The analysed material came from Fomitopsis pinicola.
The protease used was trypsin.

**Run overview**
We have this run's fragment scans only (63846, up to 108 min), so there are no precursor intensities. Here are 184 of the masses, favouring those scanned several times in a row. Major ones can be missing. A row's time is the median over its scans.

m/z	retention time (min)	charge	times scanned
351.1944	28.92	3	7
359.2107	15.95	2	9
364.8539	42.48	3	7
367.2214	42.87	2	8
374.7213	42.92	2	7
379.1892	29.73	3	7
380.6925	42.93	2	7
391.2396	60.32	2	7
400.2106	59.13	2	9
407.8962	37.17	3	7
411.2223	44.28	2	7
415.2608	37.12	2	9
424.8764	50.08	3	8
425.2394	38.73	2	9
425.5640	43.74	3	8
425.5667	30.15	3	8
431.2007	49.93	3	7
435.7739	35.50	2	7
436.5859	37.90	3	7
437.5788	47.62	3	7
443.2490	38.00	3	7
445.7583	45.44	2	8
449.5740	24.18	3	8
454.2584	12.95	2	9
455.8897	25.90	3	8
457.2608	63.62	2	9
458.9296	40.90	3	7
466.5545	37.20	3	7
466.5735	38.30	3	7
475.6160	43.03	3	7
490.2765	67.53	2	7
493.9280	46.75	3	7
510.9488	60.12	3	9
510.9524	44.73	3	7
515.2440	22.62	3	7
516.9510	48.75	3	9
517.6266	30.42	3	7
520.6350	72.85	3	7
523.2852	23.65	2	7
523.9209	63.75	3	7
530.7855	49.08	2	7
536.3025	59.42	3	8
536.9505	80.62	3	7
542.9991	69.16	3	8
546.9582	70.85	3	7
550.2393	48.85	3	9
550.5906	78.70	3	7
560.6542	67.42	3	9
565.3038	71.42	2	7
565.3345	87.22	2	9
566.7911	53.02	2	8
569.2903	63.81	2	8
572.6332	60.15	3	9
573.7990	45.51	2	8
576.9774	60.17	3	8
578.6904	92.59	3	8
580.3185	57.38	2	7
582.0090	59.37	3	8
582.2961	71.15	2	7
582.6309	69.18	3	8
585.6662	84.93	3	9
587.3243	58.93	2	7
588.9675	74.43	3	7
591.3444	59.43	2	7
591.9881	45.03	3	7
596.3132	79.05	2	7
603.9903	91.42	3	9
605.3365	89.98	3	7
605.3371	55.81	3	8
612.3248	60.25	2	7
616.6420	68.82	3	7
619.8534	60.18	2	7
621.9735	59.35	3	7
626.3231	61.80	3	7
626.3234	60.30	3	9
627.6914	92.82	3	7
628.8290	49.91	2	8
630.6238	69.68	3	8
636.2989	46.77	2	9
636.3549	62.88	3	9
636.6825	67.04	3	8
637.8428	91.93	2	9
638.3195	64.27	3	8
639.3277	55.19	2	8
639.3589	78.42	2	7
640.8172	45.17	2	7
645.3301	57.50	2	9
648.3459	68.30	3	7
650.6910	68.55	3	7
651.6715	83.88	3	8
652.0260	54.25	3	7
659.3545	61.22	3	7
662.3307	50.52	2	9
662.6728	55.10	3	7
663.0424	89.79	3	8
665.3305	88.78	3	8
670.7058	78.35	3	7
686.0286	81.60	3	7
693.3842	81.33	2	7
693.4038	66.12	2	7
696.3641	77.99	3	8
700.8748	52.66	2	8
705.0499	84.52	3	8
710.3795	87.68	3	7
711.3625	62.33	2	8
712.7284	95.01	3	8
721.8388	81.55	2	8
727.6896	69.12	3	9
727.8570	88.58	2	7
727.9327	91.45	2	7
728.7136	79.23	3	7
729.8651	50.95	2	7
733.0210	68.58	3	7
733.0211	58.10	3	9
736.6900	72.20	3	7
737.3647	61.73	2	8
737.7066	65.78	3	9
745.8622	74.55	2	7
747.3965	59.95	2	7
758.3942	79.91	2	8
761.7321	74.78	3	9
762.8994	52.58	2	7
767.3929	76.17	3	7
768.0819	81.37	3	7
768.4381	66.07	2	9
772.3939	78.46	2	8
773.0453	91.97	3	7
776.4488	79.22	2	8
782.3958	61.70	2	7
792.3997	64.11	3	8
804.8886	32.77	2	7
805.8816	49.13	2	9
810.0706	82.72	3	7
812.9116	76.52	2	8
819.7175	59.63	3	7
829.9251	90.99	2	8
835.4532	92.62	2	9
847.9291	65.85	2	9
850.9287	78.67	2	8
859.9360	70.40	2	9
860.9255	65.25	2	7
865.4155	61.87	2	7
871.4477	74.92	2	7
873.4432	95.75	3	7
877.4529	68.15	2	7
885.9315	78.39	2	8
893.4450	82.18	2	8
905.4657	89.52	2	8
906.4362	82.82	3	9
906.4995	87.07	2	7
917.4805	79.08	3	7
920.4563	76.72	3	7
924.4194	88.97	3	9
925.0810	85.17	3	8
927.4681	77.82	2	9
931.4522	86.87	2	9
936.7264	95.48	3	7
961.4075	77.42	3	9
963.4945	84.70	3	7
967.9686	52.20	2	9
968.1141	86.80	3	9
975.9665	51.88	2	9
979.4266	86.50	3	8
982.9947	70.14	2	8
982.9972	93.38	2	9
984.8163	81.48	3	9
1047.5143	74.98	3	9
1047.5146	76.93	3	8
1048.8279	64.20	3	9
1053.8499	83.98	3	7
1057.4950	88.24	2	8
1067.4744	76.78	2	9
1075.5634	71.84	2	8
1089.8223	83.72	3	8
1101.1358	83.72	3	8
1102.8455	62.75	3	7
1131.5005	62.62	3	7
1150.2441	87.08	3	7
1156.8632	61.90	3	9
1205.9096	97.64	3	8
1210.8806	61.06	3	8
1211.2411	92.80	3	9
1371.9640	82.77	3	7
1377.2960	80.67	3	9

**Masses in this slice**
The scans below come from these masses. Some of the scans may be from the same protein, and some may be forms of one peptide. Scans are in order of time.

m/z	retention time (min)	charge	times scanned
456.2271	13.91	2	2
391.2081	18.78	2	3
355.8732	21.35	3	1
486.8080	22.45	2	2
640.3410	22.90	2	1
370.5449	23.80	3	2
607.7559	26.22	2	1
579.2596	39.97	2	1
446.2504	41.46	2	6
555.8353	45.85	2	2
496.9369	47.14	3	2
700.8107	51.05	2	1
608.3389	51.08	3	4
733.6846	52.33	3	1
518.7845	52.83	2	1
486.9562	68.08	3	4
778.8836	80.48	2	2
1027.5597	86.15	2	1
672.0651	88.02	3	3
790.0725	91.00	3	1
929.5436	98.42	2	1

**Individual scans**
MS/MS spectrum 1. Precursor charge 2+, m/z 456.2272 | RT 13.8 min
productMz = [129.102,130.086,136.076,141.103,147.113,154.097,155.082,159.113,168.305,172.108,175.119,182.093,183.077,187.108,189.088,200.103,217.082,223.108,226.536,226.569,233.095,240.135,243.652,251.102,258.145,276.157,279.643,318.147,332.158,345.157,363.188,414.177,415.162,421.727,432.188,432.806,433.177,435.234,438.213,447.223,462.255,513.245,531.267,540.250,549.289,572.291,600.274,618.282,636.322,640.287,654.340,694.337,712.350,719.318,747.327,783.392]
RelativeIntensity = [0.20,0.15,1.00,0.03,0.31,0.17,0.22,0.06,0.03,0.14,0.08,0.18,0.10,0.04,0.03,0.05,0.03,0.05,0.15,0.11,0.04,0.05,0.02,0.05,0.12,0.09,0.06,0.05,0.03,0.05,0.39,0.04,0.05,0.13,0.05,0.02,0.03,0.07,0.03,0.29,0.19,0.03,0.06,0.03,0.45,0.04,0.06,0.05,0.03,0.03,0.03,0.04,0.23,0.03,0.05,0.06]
Peaks accounted for:
* 147.113 = y1 +K
* 276.157 = y2 +E
* 363.188 = y3 +S
* 462.255 = y4 +V
* 549.289 = y5 +S
* 712.350 = y6 +Y
* 783.392 = y7 +A
* 200.103 = b2 +QA
* 129.102 = y1-H2O
* 130.086 = y1-NH3
* 258.145 = y2-H2O
* 694.337 = y6-H2O
* 182.093 = b2-H2O
* 183.077 = b2-NH3
* 345.157 = b3-H2O
* 432.188 = b4-H2O
* 433.177 = b4-NH3
* 618.282 = b6-H2O
* 747.327 = b7-H2O
* 172.108 = a2
* 447.223 = p-H2O++
* 159.113 = internal-SV-CO
* 187.108 = internal-SV
* 189.088 = internal-SE-CO
* 217.082 = internal-SE
* 223.108 = internal-YS-CO
* 251.102 = internal-YS
* 136.076 = imm(Y)
Possible peptides:
* QAYSVSEK (prob. 0.99)

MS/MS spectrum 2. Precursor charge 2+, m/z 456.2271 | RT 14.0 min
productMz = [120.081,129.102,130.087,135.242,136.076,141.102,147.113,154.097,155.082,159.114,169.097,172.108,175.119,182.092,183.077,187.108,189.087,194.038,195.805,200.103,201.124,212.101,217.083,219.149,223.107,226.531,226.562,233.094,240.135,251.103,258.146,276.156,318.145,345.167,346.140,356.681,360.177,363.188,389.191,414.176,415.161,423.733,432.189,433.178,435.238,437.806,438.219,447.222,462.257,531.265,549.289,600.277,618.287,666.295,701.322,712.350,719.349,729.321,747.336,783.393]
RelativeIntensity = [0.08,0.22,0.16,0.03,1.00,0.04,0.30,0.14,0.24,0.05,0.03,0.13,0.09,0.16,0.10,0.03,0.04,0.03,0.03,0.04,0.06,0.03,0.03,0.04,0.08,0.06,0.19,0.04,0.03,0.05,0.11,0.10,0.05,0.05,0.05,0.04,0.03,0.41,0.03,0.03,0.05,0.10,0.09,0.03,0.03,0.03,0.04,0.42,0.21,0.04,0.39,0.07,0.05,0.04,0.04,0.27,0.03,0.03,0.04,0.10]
The same precursor as scan 1 and at about the same time. The peaks in common include scan 1's b2, y1, y2, y3, y4, y5, y6 and y7.
Peaks accounted for:
* 147.113 = y1 +K
* 276.156 = y2 +E
* 363.188 = y3 +S
* 462.257 = y4 +V
* 549.289 = y5 +S
* 712.350 = y6 +Y
* 356.681 = y6++
* 783.393 = y7 +A
* 200.103 = b2 +QA
* 129.102 = y1-H2O
* 130.087 = y1-NH3
* 258.146 = y2-H2O
* 182.092 = b2-H2O
* 183.077 = b2-NH3
* 346.140 = b3-NH3
* 432.189 = b4-H2O
* 433.178 = b4-NH3
* 618.287 = b6-H2O
* 747.336 = b7-H2O
* 172.108 = a2
* 447.222 = p-H2O++
* 159.114 = internal-SV-CO
* 169.097 = internal-SV-H2O
* 187.108 = internal-SV
* 189.087 = internal-SE-CO
* 217.083 = internal-SE
* 223.107 = internal-YS-CO
* 233.094 = internal-YS-H2O
* 251.103 = internal-YS
* 136.076 = imm(Y)
Possible peptides:
* QAYSVSEK (prob. 0.99)

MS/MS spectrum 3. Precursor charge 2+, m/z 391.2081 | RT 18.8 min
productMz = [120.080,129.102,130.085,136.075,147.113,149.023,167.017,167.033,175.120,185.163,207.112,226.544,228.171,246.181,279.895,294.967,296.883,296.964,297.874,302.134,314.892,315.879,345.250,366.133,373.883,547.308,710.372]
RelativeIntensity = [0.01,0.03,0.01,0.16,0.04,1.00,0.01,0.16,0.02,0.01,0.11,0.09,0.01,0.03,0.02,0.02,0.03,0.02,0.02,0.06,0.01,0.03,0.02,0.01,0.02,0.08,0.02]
Peaks accounted for:
* 147.113 = y1 +K
* 246.181 = y2 +V
* 345.250 = y3 +V
* 547.308 = y5 +SD
* 710.372 = y6 +Y
* 129.102 = y1-H2O
* 130.085 = y1-NH3
* 228.171 = y2-H2O
* 207.112 = a2
* 302.134 = internal-SDV
* 136.075 = imm(Y)
Possible peptides:
* AYSDVVK (prob. 0.99)

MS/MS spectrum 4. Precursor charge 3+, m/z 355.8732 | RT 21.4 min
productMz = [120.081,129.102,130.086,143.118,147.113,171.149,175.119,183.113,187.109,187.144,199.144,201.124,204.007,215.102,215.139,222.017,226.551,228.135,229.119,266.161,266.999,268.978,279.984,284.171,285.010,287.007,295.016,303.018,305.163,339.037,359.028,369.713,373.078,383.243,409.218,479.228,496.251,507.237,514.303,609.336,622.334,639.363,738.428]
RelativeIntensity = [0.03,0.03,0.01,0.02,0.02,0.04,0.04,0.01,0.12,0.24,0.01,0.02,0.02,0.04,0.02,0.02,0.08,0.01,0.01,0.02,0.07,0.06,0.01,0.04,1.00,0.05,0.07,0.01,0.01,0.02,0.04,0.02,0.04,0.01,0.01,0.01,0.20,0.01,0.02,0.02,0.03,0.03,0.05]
Peaks accounted for:
* 147.113 = y1 +K
* 284.171 = y2 +H
* 383.243 = y3 +V
* 639.363 = y5 +QQ
* 738.428 = y6 +V
* 369.713 = y6++
* 229.119 = b2 +LD
* 129.102 = y1-H2O
* 130.086 = y1-NH3
* 266.161 = y2-H2O
* 622.334 = y5-NH3
* 201.124 = a2
Possible peptides:
* LDVVQQVHK (prob. 0.90)

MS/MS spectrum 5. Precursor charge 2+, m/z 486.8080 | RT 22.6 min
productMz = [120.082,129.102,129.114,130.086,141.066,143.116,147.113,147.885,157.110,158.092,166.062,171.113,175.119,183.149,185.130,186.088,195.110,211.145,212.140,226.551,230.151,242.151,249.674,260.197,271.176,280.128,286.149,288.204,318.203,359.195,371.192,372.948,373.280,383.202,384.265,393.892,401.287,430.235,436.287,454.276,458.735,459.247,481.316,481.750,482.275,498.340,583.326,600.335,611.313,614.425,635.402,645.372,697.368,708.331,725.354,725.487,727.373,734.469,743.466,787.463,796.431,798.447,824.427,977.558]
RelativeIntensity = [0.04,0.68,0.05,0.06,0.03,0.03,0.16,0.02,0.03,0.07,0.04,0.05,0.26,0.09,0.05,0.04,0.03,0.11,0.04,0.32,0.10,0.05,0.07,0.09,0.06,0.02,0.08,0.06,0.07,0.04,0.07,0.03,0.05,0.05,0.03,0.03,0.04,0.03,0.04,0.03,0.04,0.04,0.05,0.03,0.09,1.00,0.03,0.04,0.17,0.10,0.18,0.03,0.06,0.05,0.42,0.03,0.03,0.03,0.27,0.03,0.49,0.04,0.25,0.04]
Peaks accounted for:
* 147.113 = y1 +K
* 260.197 = y2 +L
* 373.280 = y3 +L
* 614.425 = y6 +AVA
* 743.466 = y7 +E
* 436.287 = y8++ +K
* 230.151 = b2 +TK
* 359.195 = b3 +E
* 430.235 = b4 +A
* 600.335 = b6 +VA
* 129.102 = y1-H2O
* 130.086 = y1-NH3
* 212.140 = b2-H2O
Possible peptides:
* TKEAVALLK (prob. 0.90)
Apparently also in the isolation window: REPVENVHPIIR/3 at m/z 486.94, with y1 175.119, b2 286.149, y2 288.204, b3 383.202, y3 401.287, b4 482.275, y4 498.340, b5 611.313, y5 635.402, b6 725.354, y6 734.469, b7 824.427, y8 977.558

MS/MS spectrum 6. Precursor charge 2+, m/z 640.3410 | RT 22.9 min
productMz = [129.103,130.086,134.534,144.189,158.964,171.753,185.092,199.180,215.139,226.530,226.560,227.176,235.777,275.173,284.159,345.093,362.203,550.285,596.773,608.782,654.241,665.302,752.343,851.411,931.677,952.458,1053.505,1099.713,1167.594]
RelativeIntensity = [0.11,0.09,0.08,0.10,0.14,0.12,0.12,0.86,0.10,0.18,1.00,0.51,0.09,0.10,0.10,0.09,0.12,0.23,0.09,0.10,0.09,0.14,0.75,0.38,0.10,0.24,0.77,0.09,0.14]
Peaks accounted for:
* 275.173 = y2 +QK
* 362.203 = y3 +S
* 550.285 = y5 +ST
* 752.343 = y7 +SD
* 851.411 = y8 +V
* 952.458 = y9 +T
* 1053.505 = y10 +T
* 227.176 = b2 +IL
* 129.103 = y1-H2O
* 130.086 = y1-NH3
* 199.180 = a2
* 215.139 = internal-LT
Possible peptides:
* ILTTVSDSTSQK (prob. 0.99)

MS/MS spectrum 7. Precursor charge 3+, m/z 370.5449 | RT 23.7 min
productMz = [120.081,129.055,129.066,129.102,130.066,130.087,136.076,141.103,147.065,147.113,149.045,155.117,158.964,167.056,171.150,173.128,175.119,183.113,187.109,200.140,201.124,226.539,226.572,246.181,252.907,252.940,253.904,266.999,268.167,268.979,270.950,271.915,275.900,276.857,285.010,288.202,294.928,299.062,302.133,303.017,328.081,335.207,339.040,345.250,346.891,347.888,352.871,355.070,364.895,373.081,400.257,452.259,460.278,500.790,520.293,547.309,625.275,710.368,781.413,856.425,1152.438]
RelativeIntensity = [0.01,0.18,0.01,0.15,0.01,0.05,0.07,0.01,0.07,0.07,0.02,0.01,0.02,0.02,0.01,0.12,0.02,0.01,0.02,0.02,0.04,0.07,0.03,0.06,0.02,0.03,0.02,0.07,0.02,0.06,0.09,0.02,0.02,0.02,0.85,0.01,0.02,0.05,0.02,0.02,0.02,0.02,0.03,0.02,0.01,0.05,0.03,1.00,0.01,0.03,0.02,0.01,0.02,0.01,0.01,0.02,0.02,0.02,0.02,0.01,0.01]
Against scan 3, this peptide measures about 328.21 Da heavier. The peaks in common include that scan's y1, y2, y3, y5 and y6.
Peaks accounted for:
* 147.113 = y1 +K
* 246.181 = y2 +V
* 345.250 = y3 +V
* 173.128 = y3++
* 460.278 = y4 +D
* 547.309 = y5 +S
* 710.368 = y6 +Y
* 781.413 = y7 +A
* 201.124 = b2 +SL
* 400.257 = b4 +KA
* 129.102 = y1-H2O
* 130.087 = y1-NH3
* 183.113 = b2-H2O
* 136.076 = imm(Y)
Possible peptides:
* SLKAYSDVVK (prob. 0.90)

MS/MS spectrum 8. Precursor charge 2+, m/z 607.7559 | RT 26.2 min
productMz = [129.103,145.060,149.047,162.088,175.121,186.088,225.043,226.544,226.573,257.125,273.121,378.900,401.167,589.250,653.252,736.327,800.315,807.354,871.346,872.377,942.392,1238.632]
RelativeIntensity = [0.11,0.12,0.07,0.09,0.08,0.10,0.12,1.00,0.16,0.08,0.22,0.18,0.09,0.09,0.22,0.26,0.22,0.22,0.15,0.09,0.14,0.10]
Peaks accounted for:
* 175.121 = y1 +R
* 653.252 = y5
* 800.315 = y6 +F
* 871.346 = y7 +A
* 942.392 = y8 +A
* 145.060 = b2 +SG
* 273.121 = b3 +Q
* 589.250 = y5-CH4SO
* 807.354 = y7-CH4SO
* 257.125 = internal-GQA
Possible peptides:
* SGQAAFGNM(ox)C(cam)R (prob. 0.99)

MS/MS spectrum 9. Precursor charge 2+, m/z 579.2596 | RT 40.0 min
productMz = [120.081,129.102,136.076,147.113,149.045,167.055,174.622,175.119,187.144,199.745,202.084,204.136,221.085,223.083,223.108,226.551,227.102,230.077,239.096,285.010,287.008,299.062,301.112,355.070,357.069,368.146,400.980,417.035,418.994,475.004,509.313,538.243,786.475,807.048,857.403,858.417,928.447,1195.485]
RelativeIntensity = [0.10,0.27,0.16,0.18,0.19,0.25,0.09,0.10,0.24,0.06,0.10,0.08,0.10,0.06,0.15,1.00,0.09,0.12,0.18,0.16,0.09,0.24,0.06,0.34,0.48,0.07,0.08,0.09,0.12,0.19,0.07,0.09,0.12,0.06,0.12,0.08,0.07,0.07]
Peaks accounted for:
* 147.113 = y1 +K
* 538.243 = y4 +DFE
* 857.403 = y7 +GYV
* 928.447 = y8 +A
* 230.077 = b2 +ND
* 301.112 = b3 +A
* 129.102 = y1-H2O
* 202.084 = a2
* 120.081 = imm(F)
* 136.076 = imm(Y)
Possible peptides:
* NDAGYVDFEK (prob. 0.90)

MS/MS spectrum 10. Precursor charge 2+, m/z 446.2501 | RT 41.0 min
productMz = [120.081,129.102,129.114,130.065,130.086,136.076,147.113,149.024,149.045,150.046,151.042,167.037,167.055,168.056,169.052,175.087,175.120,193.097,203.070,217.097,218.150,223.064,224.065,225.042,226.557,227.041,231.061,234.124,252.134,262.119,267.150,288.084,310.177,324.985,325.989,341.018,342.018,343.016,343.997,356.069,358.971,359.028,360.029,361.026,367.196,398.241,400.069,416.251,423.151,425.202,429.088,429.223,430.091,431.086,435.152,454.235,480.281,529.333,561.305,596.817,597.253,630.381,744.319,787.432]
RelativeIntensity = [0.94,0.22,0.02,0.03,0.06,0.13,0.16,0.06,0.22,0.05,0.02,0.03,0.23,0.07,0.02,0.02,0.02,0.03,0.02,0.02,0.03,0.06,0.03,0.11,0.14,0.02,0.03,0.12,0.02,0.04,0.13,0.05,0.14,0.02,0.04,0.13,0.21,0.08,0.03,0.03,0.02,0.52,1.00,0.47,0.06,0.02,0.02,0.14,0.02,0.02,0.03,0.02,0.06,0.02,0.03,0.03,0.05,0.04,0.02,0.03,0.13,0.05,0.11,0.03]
Peaks accounted for:
* 147.113 = y1 +K
* 218.150 = y2 +A
* 416.251 = y4 +PT
* 529.333 = y5 +L
* 630.381 = y6 +T
* 262.119 = b2 +NF
* 129.102 = y1-H2O
* 130.086 = y1-NH3
* 398.241 = y4-H2O
* 234.124 = a2
* 120.081 = imm(F)
Possible peptides:
* NFTLPTAK (prob. 0.98)

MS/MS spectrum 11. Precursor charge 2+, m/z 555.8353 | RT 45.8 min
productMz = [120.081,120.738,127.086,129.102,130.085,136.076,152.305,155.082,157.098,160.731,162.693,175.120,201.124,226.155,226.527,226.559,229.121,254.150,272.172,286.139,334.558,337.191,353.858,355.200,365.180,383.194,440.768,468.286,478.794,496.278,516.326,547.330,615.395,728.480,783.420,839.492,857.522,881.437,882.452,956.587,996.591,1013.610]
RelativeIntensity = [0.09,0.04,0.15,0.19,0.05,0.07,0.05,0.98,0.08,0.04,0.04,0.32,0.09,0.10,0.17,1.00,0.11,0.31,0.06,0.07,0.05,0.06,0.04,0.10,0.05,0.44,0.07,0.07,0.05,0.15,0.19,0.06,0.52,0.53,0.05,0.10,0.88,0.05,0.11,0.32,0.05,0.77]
Peaks accounted for:
* 175.120 = y1 +R
* 516.326 = y4 +NVK
* 615.395 = y5 +V
* 728.480 = y6 +I
* 857.522 = y7 +E
* 956.587 = y8 +V
* 478.794 = y8++
* 1013.610 = y9 +G
* 155.082 = b2 +PG
* 254.150 = b3 +V
* 383.194 = b4 +E
* 496.278 = b5 +I
* 996.591 = y9-NH3
* 365.180 = b4-H2O
* 127.086 = a2
* 226.155 = a3
* 355.200 = a4
* 468.286 = a5
* 129.102 = internal-GV-CO
* 157.098 = internal-GV
* 201.124 = internal-VE-CO
* 229.121 = internal-VE
* 286.139 = internal-GVE
Possible peptides:
* PGVEIVNVKR (prob. 0.99)

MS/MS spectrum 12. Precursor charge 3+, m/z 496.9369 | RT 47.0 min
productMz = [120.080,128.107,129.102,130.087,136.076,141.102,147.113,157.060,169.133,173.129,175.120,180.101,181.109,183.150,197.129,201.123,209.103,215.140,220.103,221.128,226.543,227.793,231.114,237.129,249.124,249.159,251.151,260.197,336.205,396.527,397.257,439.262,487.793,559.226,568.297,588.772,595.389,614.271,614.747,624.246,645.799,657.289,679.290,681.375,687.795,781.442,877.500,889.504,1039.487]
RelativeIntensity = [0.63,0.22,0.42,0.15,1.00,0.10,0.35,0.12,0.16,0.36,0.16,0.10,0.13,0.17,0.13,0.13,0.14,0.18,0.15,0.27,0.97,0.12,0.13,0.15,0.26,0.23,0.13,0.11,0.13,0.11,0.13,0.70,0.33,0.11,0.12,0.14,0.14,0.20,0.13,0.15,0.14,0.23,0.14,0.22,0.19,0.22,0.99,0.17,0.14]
Peaks accounted for:
* 175.120 = y1 +R
* 568.297 = y5
* 681.375 = y6 +I
* 877.500 = y8 +PV
* 439.262 = y8++
* 201.123 = b2 +VT
* 173.129 = a2
* 120.080 = imm(F)
* 136.076 = imm(Y)
Possible peptides:
* VTFTYPVINHAAR (prob. 0.90)

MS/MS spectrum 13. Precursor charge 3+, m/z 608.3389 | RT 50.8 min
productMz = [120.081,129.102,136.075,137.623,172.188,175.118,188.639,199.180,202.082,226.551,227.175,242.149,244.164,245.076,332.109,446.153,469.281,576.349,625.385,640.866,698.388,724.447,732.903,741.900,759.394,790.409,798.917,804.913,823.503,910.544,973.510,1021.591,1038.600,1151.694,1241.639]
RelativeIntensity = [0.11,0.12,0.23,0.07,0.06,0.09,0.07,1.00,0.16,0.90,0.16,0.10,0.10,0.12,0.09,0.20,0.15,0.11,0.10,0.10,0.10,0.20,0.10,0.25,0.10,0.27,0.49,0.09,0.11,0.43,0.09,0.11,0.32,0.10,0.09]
Peaks accounted for:
* 244.164 = y2 +PK
* 469.281 = y5 +PAG
* 625.385 = y6 +R
* 724.447 = y7 +V
* 823.503 = y8 +V
* 910.544 = y9 +S
* 1038.600 = y10 +Q
* 1151.694 = y11 +I
* 576.349 = y11++
* 640.866 = y12++ +E
* 698.388 = y13++ +D
* 741.900 = y14++ +S
* 798.917 = y15++ +N
* 227.175 = b2 +LI
* 129.102 = y1-H2O
* 1021.591 = y10-NH3
* 732.903 = y14-H2O++
* 790.409 = y15-NH3++
* 199.180 = a2
* 202.082 = internal-NS
* 242.149 = internal-IQ
* 245.076 = internal-DE
* 332.109 = internal-SDE
* 446.153 = internal-NSDE
Possible peptides:
* LINSDEIQSVVRPAGPK (prob. 0.99)

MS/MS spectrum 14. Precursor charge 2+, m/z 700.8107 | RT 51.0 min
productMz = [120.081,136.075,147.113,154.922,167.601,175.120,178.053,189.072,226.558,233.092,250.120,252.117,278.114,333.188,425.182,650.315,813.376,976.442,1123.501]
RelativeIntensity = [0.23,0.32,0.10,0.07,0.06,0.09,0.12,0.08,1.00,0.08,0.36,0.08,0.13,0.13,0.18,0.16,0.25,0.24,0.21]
Peaks accounted for:
* 175.120 = y1 +R
* 333.188 = y3 +TG
* 650.315 = y6 +TTD
* 813.376 = y7 +Y
* 976.442 = y8 +Y
* 1123.501 = y9 +F
* 278.114 = b2 +NY
* 425.182 = b3 +F
* 250.120 = a2
* 120.081 = imm(F)
* 136.075 = imm(Y)
Possible peptides:
* NYFYYTTDTGR (prob. 0.99)

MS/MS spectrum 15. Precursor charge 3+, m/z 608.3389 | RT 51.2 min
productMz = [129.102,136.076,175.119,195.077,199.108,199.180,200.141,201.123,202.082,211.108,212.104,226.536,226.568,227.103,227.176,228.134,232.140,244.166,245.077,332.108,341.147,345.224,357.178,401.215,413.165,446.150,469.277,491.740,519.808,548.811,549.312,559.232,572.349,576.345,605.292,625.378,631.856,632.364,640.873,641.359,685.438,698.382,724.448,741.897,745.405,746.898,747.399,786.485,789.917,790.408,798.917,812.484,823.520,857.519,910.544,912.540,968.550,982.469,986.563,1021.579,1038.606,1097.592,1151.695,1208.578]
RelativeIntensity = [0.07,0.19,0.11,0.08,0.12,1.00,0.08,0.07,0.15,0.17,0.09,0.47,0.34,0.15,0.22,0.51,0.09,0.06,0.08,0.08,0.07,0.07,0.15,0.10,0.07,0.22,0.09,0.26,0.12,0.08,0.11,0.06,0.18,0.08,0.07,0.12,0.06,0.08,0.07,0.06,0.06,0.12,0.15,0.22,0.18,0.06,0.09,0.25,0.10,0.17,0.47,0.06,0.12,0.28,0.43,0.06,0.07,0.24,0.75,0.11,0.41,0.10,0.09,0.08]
The same precursor as scan 13 and at about the same time. Recurring here: scan 13's y9, y10, y11, y11++, y12++, y13++, y14++ and y15++.
Peaks accounted for:
* 244.166 = y2 +PK
* 469.277 = y5 +PAG
* 625.378 = y6 +R
* 724.448 = y7 +V
* 823.520 = y8 +V
* 910.544 = y9 +S
* 1038.606 = y10 +Q
* 519.808 = y10++
* 1151.695 = y11 +I
* 576.345 = y11++
* 640.873 = y12++ +E
* 698.382 = y13++ +D
* 741.897 = y14++ +S
* 798.917 = y15++ +N
* 227.176 = b2 +LI
* 129.102 = y1-H2O
* 1021.579 = y10-NH3
* 631.856 = y12-H2O++
* 632.364 = y12-NH3++
* 789.917 = y15-H2O++
* 790.408 = y15-NH3++
* 982.469 = b9-H2O
* 199.180 = a2
* 202.082 = internal-NS
* 245.077 = internal-DE
* 332.108 = internal-SDE
* 446.150 = internal-NSDE
Possible peptides:
* LINSDEIQSVVRPAGPK (prob. 0.99)
Apparently also in the isolation window: VQEATINLIGR/2 at m/z 607.35, with y1 175.119, b2 228.134, y2 232.140, y3 345.224, b3 357.178, y5 572.349, y6 685.438, y7 786.485, y8 857.519, y9 986.563

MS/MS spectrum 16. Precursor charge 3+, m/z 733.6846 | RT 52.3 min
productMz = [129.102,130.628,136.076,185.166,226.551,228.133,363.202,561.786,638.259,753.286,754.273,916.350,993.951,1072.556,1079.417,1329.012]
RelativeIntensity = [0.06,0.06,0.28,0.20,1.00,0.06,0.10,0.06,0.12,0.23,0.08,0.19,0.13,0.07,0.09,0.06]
Peaks accounted for:
* 363.202 = y3 +STR
* 638.259 = y5 +C(cam)D
* 753.286 = y6 +D
* 916.350 = y7 +Y
* 1079.417 = y8 +Y
* 993.951 = y17++
* 185.166 = a2
* 136.076 = imm(Y)
Possible peptides:
* LVPPVKDSLGNYYDC(cam)DSTR (prob. 0.90)

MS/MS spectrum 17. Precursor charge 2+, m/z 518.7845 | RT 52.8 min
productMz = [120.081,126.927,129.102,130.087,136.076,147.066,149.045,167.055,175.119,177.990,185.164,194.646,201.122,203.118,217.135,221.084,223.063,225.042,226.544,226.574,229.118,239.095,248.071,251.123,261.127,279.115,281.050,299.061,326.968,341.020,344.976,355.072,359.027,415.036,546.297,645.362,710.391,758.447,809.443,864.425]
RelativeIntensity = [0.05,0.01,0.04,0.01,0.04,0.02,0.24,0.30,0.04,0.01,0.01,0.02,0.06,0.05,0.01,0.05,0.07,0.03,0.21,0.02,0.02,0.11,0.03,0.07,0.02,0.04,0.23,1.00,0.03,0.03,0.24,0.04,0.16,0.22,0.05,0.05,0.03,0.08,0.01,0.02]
Peaks accounted for:
* 175.119 = y1 +R
* 546.297 = y5
* 645.362 = y6 +V
* 758.447 = y7 +L
* 279.115 = b2 +FM
* 251.123 = a2
* 120.081 = imm(F)
Possible peptides:
* FMLVGQVSR (prob. 0.90)

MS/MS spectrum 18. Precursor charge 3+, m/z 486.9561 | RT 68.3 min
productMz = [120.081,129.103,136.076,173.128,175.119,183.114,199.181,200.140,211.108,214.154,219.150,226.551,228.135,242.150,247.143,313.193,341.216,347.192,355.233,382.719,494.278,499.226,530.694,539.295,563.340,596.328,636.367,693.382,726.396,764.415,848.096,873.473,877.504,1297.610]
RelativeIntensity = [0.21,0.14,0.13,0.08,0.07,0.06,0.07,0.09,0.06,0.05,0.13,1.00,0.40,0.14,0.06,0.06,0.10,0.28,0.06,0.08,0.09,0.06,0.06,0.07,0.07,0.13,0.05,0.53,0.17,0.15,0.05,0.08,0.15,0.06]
Peaks accounted for:
* 175.119 = y1 +R
* 539.295 = y5
* 596.328 = y6 +G
* 693.382 = y7 +P
* 347.192 = y7++
* 764.415 = y8 +A
* 382.719 = y8++
* 877.504 = y9 +L
* 228.135 = b2 +LN
* 341.216 = b3 +L
* 211.108 = b2-NH3
* 200.140 = a2
* 214.154 = internal-LQ-CO
* 242.150 = internal-LQ
* 355.233 = internal-LLQ
Possible peptides:
* LNLLQLAPGGHLGR (prob. 0.99)

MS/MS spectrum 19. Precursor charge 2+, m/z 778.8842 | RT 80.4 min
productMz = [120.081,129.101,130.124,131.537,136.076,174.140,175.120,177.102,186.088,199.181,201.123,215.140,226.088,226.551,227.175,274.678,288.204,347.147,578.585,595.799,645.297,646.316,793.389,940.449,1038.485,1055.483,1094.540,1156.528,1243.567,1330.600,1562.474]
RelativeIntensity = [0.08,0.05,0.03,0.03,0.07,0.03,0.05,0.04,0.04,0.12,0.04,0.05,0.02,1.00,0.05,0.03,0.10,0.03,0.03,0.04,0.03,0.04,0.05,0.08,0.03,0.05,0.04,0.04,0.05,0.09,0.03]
Peaks accounted for:
* 175.120 = y1 +R
* 288.204 = y2 +L
* 646.316 = y5 +DQD
* 793.389 = y6 +F
* 940.449 = y7 +F
* 1055.483 = y8 +D
* 1156.528 = y9 +T
* 1243.567 = y10 +S
* 1330.600 = y11 +S
* 227.175 = b2 +LL
* 199.181 = a2
* 120.081 = imm(F)
Possible peptides:
* LLSSTDFFDQDLR (prob. 0.99)

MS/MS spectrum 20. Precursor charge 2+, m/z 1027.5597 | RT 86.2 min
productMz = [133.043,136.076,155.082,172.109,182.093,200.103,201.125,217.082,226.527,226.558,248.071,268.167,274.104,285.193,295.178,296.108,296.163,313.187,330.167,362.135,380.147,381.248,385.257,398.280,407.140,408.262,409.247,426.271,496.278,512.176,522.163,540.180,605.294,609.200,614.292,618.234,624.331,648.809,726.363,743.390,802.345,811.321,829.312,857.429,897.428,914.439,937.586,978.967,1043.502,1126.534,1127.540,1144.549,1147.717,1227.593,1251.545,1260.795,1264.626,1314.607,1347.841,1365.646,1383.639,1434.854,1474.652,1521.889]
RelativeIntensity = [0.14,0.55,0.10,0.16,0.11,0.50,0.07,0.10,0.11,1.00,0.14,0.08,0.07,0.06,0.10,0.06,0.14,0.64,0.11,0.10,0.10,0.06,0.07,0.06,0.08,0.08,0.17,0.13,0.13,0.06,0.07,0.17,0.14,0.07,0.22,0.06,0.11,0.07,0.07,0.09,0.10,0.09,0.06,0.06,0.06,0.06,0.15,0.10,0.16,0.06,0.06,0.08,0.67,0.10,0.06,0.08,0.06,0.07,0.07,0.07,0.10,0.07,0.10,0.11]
Peaks accounted for:
* 385.257 = y3 +PIR
* 937.586 = y9
* 1147.717 = y11 +PL
* 1260.795 = y12 +L
* 1347.841 = y13 +S
* 1434.854 = y14 +S
* 1521.889 = y15 +S
Possible peptides:
* STSGEASSSLPLPAVLTAPIR (prob. 0.90)

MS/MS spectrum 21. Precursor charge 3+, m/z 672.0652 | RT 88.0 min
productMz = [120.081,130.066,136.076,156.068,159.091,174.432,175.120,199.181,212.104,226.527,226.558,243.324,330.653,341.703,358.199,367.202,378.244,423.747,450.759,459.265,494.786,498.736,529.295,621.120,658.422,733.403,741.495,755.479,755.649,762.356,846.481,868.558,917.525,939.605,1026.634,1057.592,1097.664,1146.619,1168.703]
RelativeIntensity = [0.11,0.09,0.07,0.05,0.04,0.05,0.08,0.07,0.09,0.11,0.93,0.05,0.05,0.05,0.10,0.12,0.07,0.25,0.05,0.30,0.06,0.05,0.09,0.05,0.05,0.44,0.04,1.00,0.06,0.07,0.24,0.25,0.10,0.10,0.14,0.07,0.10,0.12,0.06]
Peaks accounted for:
* 175.120 = y1 +R
* 658.422 = y6
* 755.479 = y7 +P
* 378.244 = y7++
* 868.558 = y8 +L
* 939.605 = y9 +A
* 1026.634 = y10 +S
* 1097.664 = y11 +A
* 1168.703 = y12 +A
* 733.403 = b7
* 367.202 = b7++
* 846.481 = b8 +L
* 423.747 = b8++
* 917.525 = b9 +A
* 459.265 = b9++
* 494.786 = b10++ +A
* 1146.619 = b12 +SA
* 358.199 = b7-H2O++
* 450.759 = b9-NH3++
* 1057.592 = b11-H2O
* 529.295 = b11-H2O++
* 120.081 = imm(F)
Possible peptides:
* RFATVSALAASALPSLVLAR (prob. 0.90)

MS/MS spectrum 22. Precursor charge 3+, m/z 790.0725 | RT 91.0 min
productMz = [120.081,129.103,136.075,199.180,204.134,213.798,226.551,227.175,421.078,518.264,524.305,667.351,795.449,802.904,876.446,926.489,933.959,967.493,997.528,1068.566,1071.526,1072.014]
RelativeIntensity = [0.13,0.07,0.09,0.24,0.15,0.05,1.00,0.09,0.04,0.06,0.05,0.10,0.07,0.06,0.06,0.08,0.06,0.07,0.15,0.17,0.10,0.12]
Peaks accounted for:
* 204.134 = y2 +GK
* 802.904 = y14++
* 876.446 = y15++ +F
* 933.959 = y16++ +D
* 1071.526 = y19++ +SST
* 227.175 = b2 +LL
* 129.103 = y1-H2O
* 199.180 = a2
* 120.081 = imm(F)
Possible peptides:
* LLSSTDFFDQDLRVEDLGIGK (prob. 0.90)

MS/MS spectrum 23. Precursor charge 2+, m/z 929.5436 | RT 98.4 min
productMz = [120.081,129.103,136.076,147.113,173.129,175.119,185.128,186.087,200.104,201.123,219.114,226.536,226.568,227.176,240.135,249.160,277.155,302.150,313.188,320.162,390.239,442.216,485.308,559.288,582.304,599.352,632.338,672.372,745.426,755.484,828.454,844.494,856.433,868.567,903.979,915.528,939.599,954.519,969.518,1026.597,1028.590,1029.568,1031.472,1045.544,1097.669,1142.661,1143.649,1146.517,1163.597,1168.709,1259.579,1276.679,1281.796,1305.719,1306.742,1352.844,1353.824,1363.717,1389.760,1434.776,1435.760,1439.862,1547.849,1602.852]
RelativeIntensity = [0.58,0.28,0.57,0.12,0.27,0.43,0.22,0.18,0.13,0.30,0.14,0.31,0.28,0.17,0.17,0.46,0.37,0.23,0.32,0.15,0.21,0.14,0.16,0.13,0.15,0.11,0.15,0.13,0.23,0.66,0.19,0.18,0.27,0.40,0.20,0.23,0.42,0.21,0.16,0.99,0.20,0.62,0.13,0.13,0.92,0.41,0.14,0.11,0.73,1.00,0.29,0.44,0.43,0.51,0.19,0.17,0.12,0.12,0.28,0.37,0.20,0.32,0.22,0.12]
Relative to scan 21, this peptide measures about 156.10 Da lighter. Recurring here: scan 21's y1, y7, y8, y9, y11 and y12.
Peaks accounted for:
* 175.119 = y1 +R
* 755.484 = y7
* 868.567 = y8 +L
* 939.599 = y9 +A
* 1097.669 = y11 +AS
* 1168.709 = y12 +A
* 1281.796 = y13 +L
* 1352.844 = y14 +A
* 1439.862 = y15 +S
* 219.114 = b2 +FA
* 320.162 = b3 +T
* 302.150 = b3-H2O
* 559.288 = b6-H2O
* 672.372 = b7-H2O
* 120.081 = imm(F)
Possible peptides:
* FATVSALAASALPSLVLAR (prob. 0.99)

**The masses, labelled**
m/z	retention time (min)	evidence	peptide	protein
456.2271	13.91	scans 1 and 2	QAYSVSEK	Large ribosomal subunit protein uL4 C-terminal domain-containing protein (S8EEW2)
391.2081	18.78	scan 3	AYSDVVK	Large ribosomal subunit protein uL4 C-terminal domain-containing protein (S8EEW2)
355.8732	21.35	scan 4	LDVVQQVHK	Large ribosomal subunit protein uL4 C-terminal domain-containing protein (S8EEW2)
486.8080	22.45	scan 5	TKEAVALLK	Large ribosomal subunit protein uL4 C-terminal domain-containing protein (S8EEW2)
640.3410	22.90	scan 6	ILTTVSDSTSQK	Vacuolar protein sorting/targeting protein 10 (S8F7V6)
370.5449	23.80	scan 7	SLKAYSDVVK	Large ribosomal subunit protein uL4 C-terminal domain-containing protein (S8EEW2)
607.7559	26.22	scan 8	SGQAAFGNM(ox)C(cam)R	Large ribosomal subunit protein uL4 C-terminal domain-containing protein (S8EEW2)
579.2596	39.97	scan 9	NDAGYVDFEK	Vacuolar protein sorting/targeting protein 10 (S8F7V6)
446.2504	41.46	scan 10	NFTLPTAK	Large ribosomal subunit protein uL4 C-terminal domain-containing protein (S8EEW2)
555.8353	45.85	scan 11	PGVEIVNVKR	Large ribosomal subunit protein uL4 C-terminal domain-containing protein (S8EEW2)
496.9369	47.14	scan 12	VTFTYPVINHAAR	6-phosphogluconolactonase (S8EG97)
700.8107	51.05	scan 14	NYFYYTTDTGR	Vacuolar protein sorting/targeting protein 10 (S8F7V6)
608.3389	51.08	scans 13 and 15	LINSDEIQSVVRPAGPK	Large ribosomal subunit protein uL4 C-terminal domain-containing protein (S8EEW2)
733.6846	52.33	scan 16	LVPPVKDSLGNYYDC(cam)DSTR	Vacuolar protein sorting/targeting protein 10 (S8F7V6)
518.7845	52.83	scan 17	FMLVGQVSR	Vacuolar protein sorting/targeting protein 10 (S8F7V6)
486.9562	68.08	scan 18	LNLLQLAPGGHLGR	Large ribosomal subunit protein uL4 C-terminal domain-containing protein (S8EEW2)
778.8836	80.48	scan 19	LLSSTDFFDQDLR	Vacuolar protein sorting/targeting protein 10 (S8F7V6)
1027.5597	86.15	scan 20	STSGEASSSLPLPAVLTAPIR	Large ribosomal subunit protein uL4 C-terminal domain-containing protein (S8EEW2)
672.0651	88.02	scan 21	RFATVSALAASALPSLVLAR	Large ribosomal subunit protein uL4 C-terminal domain-containing protein (S8EEW2)
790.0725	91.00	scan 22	LLSSTDFFDQDLRVEDLGIGK	Vacuolar protein sorting/targeting protein 10 (S8F7V6)
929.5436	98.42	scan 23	FATVSALAASALPSLVLAR	Large ribosomal subunit protein uL4 C-terminal domain-containing protein (S8EEW2)

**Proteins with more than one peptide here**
- Scans 1, 2, 3, 4, 5, 7, 8, 10, 11, 13, 15, 18, 20, 21 and 23: 13 peptides of Large ribosomal subunit protein uL4 C-terminal domain-containing protein (FOMPIDRAFT_1023167, S8EEW2, Fomitopsis schrenkii). These scans cover residues 11-40, 48-55, 85-95, 119-138, 162-180, 223-246, 274-281 and 290-306 of its 372 residues.
- Scans 6, 9, 14, 16, 17, 19 and 22: 7 peptides of Vacuolar protein sorting/targeting protein 10 (FOMPIDRAFT_101305, S8F7V6, Fomitopsis schrenkii). These scans cover residues 224-244, 524-544, 771-781, 1000-1009 and 1051-1069 of its 1460 residues.